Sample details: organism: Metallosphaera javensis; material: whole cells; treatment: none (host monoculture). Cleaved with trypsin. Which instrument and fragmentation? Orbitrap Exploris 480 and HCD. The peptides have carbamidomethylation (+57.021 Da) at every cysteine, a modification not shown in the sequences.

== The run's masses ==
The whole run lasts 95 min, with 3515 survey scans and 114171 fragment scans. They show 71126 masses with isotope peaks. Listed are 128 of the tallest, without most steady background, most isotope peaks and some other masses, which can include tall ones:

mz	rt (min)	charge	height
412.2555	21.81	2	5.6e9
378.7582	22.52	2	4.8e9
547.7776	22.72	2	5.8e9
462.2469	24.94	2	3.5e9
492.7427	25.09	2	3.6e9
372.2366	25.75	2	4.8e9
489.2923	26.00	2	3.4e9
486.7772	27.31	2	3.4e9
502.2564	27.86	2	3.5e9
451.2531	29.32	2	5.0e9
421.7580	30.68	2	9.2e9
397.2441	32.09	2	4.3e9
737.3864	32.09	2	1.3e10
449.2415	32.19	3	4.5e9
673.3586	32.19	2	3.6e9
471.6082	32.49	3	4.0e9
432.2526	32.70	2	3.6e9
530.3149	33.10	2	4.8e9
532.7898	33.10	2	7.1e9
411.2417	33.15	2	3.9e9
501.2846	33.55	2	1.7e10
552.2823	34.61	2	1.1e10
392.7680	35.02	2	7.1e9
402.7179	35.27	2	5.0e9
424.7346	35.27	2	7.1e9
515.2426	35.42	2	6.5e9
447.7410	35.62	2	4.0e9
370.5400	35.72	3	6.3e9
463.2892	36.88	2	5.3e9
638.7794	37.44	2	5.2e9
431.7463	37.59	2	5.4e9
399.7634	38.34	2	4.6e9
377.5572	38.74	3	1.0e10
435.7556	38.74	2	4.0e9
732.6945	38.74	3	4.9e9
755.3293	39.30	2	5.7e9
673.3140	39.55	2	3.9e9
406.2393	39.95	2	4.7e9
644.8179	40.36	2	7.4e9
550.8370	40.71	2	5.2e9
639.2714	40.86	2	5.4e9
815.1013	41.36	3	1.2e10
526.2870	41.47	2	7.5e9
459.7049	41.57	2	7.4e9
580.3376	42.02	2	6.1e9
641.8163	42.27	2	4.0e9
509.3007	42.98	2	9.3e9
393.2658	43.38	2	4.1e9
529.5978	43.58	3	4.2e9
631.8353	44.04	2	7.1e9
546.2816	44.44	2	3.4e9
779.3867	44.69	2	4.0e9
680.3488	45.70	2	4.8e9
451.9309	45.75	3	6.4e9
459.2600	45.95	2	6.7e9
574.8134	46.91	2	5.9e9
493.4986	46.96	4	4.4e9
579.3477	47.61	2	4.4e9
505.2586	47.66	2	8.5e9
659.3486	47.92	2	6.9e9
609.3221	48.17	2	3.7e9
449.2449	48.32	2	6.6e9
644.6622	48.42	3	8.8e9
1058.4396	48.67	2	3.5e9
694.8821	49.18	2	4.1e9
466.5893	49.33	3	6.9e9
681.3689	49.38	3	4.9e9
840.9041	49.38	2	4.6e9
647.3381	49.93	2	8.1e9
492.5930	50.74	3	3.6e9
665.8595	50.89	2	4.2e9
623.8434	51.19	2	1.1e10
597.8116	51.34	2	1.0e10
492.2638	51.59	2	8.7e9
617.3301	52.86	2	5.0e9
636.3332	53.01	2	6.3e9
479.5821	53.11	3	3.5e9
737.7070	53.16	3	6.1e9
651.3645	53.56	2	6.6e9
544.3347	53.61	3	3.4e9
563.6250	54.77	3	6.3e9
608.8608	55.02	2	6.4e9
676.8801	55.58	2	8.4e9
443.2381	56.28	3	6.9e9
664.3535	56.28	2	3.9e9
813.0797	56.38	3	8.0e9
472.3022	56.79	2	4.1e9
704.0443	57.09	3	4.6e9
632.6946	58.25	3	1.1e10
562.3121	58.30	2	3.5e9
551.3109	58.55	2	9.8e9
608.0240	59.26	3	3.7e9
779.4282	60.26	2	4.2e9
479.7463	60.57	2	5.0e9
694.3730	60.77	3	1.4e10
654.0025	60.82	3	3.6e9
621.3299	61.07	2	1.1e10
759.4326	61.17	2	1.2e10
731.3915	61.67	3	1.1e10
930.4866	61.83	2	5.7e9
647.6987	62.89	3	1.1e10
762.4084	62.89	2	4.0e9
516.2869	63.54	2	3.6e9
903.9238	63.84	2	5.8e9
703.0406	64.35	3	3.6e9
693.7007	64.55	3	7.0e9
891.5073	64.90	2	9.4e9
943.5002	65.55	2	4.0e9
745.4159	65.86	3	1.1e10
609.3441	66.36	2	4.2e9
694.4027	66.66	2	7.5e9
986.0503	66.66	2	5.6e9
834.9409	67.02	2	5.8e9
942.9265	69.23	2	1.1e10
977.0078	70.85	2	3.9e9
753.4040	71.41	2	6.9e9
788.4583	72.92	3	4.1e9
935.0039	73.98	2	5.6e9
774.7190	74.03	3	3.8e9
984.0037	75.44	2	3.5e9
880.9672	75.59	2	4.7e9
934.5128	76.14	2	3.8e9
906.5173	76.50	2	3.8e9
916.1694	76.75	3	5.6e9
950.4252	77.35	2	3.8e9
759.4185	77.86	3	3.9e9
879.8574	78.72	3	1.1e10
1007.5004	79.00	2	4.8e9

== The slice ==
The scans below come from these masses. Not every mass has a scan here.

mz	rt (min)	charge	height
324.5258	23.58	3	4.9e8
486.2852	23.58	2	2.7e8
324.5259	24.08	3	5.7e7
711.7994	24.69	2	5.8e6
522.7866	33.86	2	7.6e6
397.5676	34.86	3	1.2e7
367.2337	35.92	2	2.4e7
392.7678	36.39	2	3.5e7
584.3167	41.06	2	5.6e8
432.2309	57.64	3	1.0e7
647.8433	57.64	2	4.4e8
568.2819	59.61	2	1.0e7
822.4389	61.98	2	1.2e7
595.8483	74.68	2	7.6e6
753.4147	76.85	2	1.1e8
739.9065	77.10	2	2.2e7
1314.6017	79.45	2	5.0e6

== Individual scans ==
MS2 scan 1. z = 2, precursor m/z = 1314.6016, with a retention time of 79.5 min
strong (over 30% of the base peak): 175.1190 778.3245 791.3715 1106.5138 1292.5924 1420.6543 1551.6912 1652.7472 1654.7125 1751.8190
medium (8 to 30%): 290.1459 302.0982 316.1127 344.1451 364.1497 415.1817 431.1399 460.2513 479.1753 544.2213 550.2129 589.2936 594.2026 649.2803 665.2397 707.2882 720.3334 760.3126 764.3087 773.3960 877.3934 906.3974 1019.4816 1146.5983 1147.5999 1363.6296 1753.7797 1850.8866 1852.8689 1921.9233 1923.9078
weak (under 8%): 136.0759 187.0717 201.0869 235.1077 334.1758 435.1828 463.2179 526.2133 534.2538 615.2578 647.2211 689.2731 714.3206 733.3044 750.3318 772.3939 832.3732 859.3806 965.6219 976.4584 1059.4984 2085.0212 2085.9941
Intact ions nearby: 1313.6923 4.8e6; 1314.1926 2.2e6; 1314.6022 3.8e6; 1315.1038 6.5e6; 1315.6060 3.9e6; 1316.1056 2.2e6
Peptide call: LEDADYAVVTMGAWSLDAMEAVDR
Probability: 99%
Could also be: nothing close
Peak annotations: y15 at 1652.7472 | y13 at 1420.6543 | y16 at 1751.8190 | y7 at 791.3715 | y11 at 1292.5924 | y10 at 1106.5138 | y1 at 175.1190 | y14 at 1551.6912 | b7 at 778.3245 | y17 at 1850.8866 | b8 at 877.3934 | y12 at 1363.6296 | y4 at 460.2513 | y8 at 906.3974 | y18 at 1921.9233 | int EDAD at 431.1399 | b5 at 544.2213 | int EDA at 316.1127 | y9 at 1019.4816 | b6 at 707.2882 | int EAVD at 415.1817 | y2 at 290.1459 | y5 at 589.2936 | y6 at 720.3334 | b7-H2O at 760.3126 | int DAD at 302.0982 | int YAV at 334.1758 | int EA at 201.0869 | int YA at 235.1077 | imm. Y at 136.0759 | a7 at 750.3318 | b10-H2O at 1059.4984 | int DA at 187.0717 | b8-H2O at 859.3806 | b9 at 976.4584 | b6-H2O at 689.2731 | b5-H2O at 526.2133

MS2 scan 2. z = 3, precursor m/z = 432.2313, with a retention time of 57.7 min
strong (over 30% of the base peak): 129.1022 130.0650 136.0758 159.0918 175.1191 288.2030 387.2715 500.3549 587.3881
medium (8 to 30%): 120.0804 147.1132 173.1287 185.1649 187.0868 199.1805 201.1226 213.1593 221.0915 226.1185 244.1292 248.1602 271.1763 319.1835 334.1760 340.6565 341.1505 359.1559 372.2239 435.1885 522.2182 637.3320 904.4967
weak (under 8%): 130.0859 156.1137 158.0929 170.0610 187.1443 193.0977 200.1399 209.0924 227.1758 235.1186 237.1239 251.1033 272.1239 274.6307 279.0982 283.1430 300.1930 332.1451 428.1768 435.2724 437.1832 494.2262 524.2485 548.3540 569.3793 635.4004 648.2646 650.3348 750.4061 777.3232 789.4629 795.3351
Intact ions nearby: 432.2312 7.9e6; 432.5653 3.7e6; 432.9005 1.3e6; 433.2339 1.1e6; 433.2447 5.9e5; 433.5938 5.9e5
Peptide call: DKDYWSLVIR
Probability: 99%
Could also be: nothing close
Peak annotations: y3 at 387.2715 | imm. W at 159.0918 | y5 at 587.3881 | y1 at 175.1191 | y4 at 500.3549 | y2 at 288.2030 | imm. Y at 136.0758 | int SL-CO at 173.1287 | int LV-CO at 185.1649 | y2-NH3 at 271.1763 | b3 at 359.1559 | b4 at 522.2182 | b2-H2O at 226.1185 | int SL at 201.1226 | int LV at 213.1593 | b2 at 244.1292 | int DY-CO at 251.1033 | a4 at 494.2262 | y1-NH3 at 158.0929 | b6-H2O at 777.3232 | int SLV at 300.1930 | y5-H2O at 569.3793 | int DY at 279.0982 | int YWS at 437.1832 | b6 at 795.3351

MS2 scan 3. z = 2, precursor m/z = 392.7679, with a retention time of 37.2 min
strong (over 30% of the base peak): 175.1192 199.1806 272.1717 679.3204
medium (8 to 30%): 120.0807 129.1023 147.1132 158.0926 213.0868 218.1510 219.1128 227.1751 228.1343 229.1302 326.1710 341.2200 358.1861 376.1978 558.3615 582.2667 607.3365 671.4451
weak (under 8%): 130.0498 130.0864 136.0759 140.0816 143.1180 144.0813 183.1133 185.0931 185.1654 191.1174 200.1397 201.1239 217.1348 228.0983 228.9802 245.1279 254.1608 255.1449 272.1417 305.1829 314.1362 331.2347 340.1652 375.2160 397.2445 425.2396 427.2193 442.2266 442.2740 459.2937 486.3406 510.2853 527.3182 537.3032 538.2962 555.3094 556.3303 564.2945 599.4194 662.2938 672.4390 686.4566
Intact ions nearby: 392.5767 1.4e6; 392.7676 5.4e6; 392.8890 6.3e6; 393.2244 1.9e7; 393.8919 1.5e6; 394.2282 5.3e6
Peptide call: LLVQIAK
Probability: 99%
Could also be: nothing close
Peak annotations: a2 at 199.1806 | y1-H2O at 129.1023 | y5 at 558.3615 | y1 at 147.1132 | y2 at 218.1510 | b2 at 227.1751 | int LVQ at 341.2200 | y6 at 671.4451 | y3 at 331.2347 | y1-NH3 at 130.0864 | y2-H2O at 200.1397 | y4 at 459.2937 | y2-NH3 at 201.1239

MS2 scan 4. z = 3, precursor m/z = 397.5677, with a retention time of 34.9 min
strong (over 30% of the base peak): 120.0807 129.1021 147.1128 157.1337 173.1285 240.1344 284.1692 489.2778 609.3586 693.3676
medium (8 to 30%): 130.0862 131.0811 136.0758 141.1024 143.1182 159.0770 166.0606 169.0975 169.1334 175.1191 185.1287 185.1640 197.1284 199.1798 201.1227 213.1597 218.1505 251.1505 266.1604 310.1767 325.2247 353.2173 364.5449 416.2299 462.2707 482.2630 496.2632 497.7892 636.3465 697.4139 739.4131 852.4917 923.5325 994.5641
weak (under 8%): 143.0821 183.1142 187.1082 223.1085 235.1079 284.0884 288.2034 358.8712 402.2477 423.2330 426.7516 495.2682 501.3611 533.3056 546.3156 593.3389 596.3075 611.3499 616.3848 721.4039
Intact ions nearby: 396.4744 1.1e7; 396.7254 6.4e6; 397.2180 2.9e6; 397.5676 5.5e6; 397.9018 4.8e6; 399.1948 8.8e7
Peptide call: VPAALENVIHK
Probability: 99%
Could also be: nothing close
Peak annotations: y1-H2O at 129.1021 | y9-NH3(2+) at 489.2778 | y1 at 147.1128 | y2 at 284.1692 | int PAA at 240.1344 | y1-NH3 at 130.0862 | int PAAL at 353.2173 | y6 at 739.4131 | y2-H2O at 266.1604 | y10(3+) at 364.5449 | a2 at 169.1334 | y9 at 994.5641 | y7 at 852.4917 | y8 at 923.5325 | y8(2+) at 462.2707 | b2 at 197.1284 | int PAALE at 482.2630 | y9(2+) at 497.7892 | int PAALEN at 596.3075 | y5-NH3 at 593.3389 | y10(2+) at 546.3156 | y7(2+) at 426.7516 | y6-H2O at 721.4039

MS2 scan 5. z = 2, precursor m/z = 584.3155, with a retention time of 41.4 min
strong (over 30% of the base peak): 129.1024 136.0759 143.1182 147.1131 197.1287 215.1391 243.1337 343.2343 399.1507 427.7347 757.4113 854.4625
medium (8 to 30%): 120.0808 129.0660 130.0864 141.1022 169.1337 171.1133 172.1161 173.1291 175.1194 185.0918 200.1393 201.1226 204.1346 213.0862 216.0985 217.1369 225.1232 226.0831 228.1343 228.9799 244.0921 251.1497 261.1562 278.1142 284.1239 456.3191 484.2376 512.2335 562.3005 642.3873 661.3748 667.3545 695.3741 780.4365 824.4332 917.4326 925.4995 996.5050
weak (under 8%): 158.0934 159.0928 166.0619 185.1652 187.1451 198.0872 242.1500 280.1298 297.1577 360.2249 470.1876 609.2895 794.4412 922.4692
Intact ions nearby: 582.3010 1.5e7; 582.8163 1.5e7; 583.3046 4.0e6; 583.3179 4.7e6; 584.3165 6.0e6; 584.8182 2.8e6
Peptide call: EIAPDADIPVK
Probability: 99%
Could also be: nothing close
Peak annotations: a2 at 215.1391 | y3 at 343.2343 | y8(2+) at 427.7347 | y1 at 147.1131 | y8 at 854.4625 | y1-H2O at 129.1024 | int PV at 197.1287 | int PDAD at 399.1507 | b2 at 243.1337 | y7 at 757.4113 | y1-NH3 at 130.0864 | y9 at 925.4995 | y6 at 642.3873 | y4 at 456.3191 | int PDADI at 512.2335 | int PV-CO at 169.1337 | b2-H2O at 225.1232 | int PD at 213.0862 | int PD-CO at 185.0918 | int APD at 284.1239 | int PDADIP at 609.2895
Likely interfering peptide: ENVYVMAVGGK (2+, m/z 583.80): y2 at 204.1346 | b2 at 244.0921 | y3 at 261.1562 | y4 at 360.2249 | y6 at 562.3005 | y7 at 661.3748 | y8 at 824.4332

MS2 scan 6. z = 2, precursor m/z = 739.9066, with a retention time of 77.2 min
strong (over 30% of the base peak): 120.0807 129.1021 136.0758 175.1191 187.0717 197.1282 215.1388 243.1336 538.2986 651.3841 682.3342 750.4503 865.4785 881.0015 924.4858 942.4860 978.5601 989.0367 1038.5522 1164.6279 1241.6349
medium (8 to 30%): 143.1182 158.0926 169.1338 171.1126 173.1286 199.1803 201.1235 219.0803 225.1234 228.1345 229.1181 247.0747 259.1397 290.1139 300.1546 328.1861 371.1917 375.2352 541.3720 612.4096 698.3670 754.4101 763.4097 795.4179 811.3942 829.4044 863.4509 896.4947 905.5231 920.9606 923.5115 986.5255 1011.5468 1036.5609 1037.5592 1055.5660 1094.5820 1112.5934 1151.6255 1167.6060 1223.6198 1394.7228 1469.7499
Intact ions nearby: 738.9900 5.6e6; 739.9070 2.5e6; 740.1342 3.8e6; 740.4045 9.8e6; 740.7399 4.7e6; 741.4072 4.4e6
Peptide call: DVVGELDVLYVTR selected as M+1
Probability: 90%
Could also be: nothing close
Peak annotations: y7 at 865.4785 | imm. Y at 136.0758 | y4 at 538.2986 | y5 at 651.3841 | y6 at 750.4503 | y1 at 175.1191 | y10 at 1164.6279 | y8 at 978.5601 | y3 at 375.2352 | b4 at 371.1917 | int GEL at 300.1546 | y2-NH3 at 259.1397 | y1-NH3 at 158.0926 | int LDV at 328.1861

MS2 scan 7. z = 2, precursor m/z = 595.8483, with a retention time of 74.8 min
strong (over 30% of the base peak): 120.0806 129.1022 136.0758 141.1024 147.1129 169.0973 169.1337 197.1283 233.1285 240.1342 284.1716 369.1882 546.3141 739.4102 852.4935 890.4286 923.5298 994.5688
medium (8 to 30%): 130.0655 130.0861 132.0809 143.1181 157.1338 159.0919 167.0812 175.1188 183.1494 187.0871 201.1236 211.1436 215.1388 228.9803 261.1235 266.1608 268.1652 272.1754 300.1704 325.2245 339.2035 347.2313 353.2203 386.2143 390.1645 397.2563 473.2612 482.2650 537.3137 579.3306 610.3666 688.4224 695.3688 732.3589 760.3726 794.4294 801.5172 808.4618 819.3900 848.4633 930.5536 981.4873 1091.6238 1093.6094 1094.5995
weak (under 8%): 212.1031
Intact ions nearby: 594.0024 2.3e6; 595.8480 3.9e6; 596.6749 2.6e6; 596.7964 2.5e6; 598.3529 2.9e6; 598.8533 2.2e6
Same neutral mass as scan 4, at another charge, but 40 min later. The peaks in common include scan 4's b2, y1, y2, y6, y7, y8, y9 and y10(2+).
Peptide call: VPAALENVIHK
Probability: 99%
Could also be: nothing close
Peak annotations: y10(2+) at 546.3141 | y9 at 994.5688 | y8 at 923.5298 | int PAA at 240.1342 | y2 at 284.1716 | y1 at 147.1129 | b2 at 197.1283 | a2 at 169.1337 | y1-H2O at 129.1022 | y6 at 739.4102 | y7 at 852.4935 | y1-NH3 at 130.0861 | y2-H2O at 266.1608 | b7 at 695.3688 | b3 at 268.1652 | y3 at 397.2563 | y5 at 610.3666 | y10 at 1091.6238 | b4 at 339.2035 | int PAAL at 353.2203 | y10-H2O(2+) at 537.3137

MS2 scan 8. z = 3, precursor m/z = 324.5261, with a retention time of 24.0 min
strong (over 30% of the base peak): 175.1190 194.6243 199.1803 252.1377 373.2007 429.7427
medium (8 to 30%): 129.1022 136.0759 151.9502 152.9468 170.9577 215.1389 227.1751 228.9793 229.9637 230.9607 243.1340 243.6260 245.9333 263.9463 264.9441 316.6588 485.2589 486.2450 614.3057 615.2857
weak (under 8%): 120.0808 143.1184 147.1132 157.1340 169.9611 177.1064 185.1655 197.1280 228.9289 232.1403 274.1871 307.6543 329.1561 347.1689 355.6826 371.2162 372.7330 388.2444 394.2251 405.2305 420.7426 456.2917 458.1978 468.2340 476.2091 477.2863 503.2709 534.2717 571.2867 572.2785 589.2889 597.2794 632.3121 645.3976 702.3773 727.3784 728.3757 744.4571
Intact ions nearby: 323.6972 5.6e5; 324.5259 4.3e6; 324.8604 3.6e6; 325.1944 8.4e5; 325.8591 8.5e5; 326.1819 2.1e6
Peptide call: unassigned

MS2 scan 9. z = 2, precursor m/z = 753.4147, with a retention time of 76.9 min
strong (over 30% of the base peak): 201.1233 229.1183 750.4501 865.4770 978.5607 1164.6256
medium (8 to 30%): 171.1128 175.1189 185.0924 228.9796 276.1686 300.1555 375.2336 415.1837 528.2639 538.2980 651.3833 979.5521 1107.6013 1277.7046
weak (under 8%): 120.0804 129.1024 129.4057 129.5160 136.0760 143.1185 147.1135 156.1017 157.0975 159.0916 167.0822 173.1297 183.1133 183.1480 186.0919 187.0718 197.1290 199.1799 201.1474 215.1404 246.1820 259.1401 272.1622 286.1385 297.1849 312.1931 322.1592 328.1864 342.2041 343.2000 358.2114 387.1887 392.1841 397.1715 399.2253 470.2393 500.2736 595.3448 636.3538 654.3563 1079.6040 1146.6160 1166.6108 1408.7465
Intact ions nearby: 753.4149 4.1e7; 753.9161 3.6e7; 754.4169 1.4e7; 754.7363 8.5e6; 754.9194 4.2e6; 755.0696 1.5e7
Peptide call: no peptide assigned

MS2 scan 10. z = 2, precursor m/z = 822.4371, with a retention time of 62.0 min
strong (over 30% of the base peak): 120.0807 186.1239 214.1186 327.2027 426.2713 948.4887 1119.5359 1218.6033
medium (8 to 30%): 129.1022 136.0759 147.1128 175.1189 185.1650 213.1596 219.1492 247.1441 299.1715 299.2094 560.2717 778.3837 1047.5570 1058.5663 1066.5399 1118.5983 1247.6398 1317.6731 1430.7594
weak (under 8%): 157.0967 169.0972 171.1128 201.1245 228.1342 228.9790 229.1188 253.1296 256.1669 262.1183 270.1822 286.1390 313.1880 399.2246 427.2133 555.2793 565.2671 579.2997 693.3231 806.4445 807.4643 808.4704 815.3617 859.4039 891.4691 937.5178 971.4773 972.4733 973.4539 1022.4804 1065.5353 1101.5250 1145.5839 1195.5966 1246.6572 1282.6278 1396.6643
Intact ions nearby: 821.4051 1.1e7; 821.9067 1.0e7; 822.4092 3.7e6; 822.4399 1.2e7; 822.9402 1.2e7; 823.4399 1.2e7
Peptide call: NVLVVPSLEQMESAK
Probability: 99%
Could also be: nothing close
Peak annotations: y10 at 1119.5359 | b3 at 327.2027 | b2 at 214.1186 | a2 at 186.1239 | b4 at 426.2713 | y11 at 1218.6033 | y12 at 1317.6731 | int VL at 213.1596 | y1-H2O at 129.1022 | y10(2+) at 560.2717 | int VL-CO at 185.1650 | y13 at 1430.7594 | a3 at 299.2094 | y1 at 147.1128 | y9 at 1022.4804 | y10-H2O at 1101.5250 | y6 at 693.3231 | y5 at 565.2671 | y2-NH3 at 201.1245 | int PSLEQ at 555.2793
Likely interfering peptide: VGVAAQAVGIAQGAFER (2+, m/z 822.45): b2 at 157.0967 | y1 at 175.1189 | b3 at 256.1669 | y7 at 778.3837 | y8 at 891.4691 | y9 at 948.4887 | y10 at 1047.5570 | y11 at 1118.5983 | y12 at 1246.6572

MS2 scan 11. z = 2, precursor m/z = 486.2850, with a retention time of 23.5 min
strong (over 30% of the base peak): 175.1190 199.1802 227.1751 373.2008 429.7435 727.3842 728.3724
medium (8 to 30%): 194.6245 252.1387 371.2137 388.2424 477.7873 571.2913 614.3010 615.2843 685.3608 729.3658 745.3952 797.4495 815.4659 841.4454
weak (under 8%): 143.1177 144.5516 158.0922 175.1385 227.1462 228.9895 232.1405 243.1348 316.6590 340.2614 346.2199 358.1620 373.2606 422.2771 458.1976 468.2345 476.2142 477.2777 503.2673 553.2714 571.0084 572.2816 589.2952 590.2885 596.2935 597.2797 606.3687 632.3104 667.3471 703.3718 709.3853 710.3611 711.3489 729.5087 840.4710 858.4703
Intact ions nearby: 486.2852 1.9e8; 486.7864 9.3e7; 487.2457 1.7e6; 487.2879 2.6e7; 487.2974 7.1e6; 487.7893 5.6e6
Peptide call: no confident match

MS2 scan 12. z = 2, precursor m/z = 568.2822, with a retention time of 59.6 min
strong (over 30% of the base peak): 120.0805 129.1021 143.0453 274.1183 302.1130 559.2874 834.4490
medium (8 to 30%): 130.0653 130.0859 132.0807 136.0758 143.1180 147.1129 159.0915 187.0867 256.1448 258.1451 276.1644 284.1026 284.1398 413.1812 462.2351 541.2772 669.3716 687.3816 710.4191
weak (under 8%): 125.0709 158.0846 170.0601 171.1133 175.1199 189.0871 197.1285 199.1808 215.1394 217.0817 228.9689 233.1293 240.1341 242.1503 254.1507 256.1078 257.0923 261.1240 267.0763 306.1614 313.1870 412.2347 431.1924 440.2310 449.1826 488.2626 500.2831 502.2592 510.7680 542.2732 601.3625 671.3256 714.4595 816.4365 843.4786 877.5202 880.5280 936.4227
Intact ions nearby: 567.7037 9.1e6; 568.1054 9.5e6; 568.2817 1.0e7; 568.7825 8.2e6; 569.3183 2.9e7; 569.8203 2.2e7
Peptide call: DWFKPWEK
Probability: 99%
Could also be: nothing close
Peak annotations: y4 at 559.2874 | a2 at 274.1183 | y1-H2O at 129.1021 | y6 at 834.4490 | b2 at 302.1130 | imm. F at 120.0805 | y5 at 687.3816 | y1 at 147.1129 | int PW at 284.1398 | y1-NH3 at 130.0859 | int PWE at 413.1812 | imm. W at 159.0915 | b2-H2O at 284.1026 | y2-H2O at 258.1451 | y3 at 462.2351 | y4-H2O at 541.2772 | int PW-CO at 256.1448 | y5-H2O at 669.3716 | y7(2+) at 510.7680 | y6-H2O at 816.4365 | int KPW at 412.2347 | b3 at 449.1826 | y7-NH3(2+) at 502.2592

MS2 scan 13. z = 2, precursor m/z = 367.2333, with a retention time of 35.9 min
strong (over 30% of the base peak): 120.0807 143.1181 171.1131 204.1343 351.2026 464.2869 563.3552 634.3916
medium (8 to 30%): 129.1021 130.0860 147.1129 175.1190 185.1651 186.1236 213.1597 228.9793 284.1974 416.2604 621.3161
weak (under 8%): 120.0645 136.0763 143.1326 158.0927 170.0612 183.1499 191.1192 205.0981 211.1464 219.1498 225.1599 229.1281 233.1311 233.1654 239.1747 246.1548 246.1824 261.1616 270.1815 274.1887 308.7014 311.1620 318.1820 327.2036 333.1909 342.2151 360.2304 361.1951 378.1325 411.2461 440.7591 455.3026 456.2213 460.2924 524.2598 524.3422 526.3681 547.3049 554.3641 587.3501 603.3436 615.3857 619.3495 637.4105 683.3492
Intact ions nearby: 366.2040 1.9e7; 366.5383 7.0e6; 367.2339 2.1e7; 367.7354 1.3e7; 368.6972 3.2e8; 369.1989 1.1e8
Peptide call: VAVLFGK
Probability: 85%
Could also be: VAVIFGK 10%
I/L variants: identical fragment masses.
Peak annotations (top candidate): a2 at 143.1181 | y3 at 351.2026 | b2 at 171.1131 | imm. F at 120.0807 | y2 at 204.1343 | y6 at 634.3916 | y5 at 563.3552 | y4 at 464.2869 | y1 at 147.1129 | y1-H2O at 129.1021 | int AVL at 284.1974 | int VL at 213.1597 | int VL-CO at 185.1651 | y2-H2O at 186.1236 | y1-NH3 at 130.0860 | int LF-CO at 233.1654 | b3 at 270.1815 | int LF at 261.1616 | b6 at 587.3501 | int LFG at 318.1820 | int FG at 205.0981 | int VLF at 360.2304 | y3-H2O at 333.1909

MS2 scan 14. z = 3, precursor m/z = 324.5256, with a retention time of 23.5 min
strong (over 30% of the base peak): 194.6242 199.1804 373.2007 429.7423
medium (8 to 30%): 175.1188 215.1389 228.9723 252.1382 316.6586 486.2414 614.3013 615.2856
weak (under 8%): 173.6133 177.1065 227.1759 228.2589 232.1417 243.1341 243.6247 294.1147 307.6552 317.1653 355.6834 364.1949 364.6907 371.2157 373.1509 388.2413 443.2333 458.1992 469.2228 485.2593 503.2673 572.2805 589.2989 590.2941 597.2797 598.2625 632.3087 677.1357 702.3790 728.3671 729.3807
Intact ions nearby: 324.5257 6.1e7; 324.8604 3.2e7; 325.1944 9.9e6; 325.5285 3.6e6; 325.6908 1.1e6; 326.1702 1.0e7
Peptide call: no confident match

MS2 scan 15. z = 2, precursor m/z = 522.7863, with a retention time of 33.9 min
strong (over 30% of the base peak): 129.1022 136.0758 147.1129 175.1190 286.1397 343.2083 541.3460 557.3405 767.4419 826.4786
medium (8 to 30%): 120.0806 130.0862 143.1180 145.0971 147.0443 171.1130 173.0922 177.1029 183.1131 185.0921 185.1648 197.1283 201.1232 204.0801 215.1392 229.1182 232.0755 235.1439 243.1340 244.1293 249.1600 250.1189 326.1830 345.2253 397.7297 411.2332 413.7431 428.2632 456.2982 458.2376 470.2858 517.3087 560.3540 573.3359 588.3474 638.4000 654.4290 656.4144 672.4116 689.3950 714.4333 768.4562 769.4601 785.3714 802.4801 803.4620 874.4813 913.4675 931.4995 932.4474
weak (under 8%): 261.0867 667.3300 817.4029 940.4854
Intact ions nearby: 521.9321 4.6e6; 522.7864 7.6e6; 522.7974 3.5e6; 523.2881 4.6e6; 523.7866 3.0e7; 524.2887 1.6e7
Peptide call: CAVHFGLIK
Probability: 60%
Could also be: other 40%
Peak annotations: y1 at 147.1129 | y1-H2O at 129.1022 | imm. F at 120.0806 | y1-NH3 at 130.0862 | a2 at 204.0801 | b2 at 232.0755 | b7 at 785.3714 | y5-NH3 at 560.3540 | y6 at 714.4333

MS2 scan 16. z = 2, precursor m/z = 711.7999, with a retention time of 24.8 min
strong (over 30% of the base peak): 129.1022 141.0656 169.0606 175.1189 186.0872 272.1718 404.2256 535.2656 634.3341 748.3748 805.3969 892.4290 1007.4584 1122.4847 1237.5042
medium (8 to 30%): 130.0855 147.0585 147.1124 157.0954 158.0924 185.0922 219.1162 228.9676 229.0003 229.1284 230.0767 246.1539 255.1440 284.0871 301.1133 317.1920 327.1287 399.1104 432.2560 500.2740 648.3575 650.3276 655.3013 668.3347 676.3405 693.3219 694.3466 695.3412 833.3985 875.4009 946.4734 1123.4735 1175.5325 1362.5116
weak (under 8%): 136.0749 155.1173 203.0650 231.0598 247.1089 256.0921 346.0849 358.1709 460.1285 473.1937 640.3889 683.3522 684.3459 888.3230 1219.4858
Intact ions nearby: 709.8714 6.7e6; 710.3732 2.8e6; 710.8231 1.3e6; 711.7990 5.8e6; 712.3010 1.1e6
Peptide call: ANDDDSGNVMSAAR
Probability: 99%
Could also be: nothing close
Peak annotations: y9 at 892.4290 | y5 at 535.2656 | y8 at 805.3969 | y12 at 1237.5042 | y10 at 1007.4584 | y4 at 404.2256 | y11 at 1122.4847 | y1 at 175.1189 | b2 at 186.0872 | y6 at 634.3341 | b2-NH3 at 169.0606 | y7 at 748.3748 | b3-NH3 at 284.0871 | y3 at 317.1920 | int ND at 230.0767 | y2 at 246.1539 | a2 at 158.0924 | b3 at 301.1133 | y9-NH3 at 875.4009 | y2-NH3 at 229.1284 | b4-NH3 at 399.1104 | int SGNV at 358.1709 | int DD at 231.0598 | int DS at 203.0650 | y12-H2O at 1219.4858 | int NDDD at 460.1285 | int DDD at 346.0849 | b9 at 888.3230

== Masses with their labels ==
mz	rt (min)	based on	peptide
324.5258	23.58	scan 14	unknown
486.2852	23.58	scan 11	unknown
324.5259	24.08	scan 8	unknown
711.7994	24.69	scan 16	ANDDDSGNVMSAAR
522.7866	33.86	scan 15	CAVHFGLIK (uncertain)
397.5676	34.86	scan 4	VPAALENVIHK
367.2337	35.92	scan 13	VAVLFGK
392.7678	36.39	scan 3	LLVQIAK
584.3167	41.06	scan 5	EIAPDADIPVK
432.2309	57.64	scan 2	DKDYWSLVIR
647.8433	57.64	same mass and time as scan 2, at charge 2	DKDYWSLVIR
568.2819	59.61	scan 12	DWFKPWEK
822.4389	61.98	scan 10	NVLVVPSLEQMESAK
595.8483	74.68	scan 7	VPAALENVIHK
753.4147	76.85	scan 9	unknown
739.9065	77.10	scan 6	DVVGELDVLYVTR selected as M+1
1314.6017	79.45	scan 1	LEDADYAVVTMGAWSLDAMEAVDR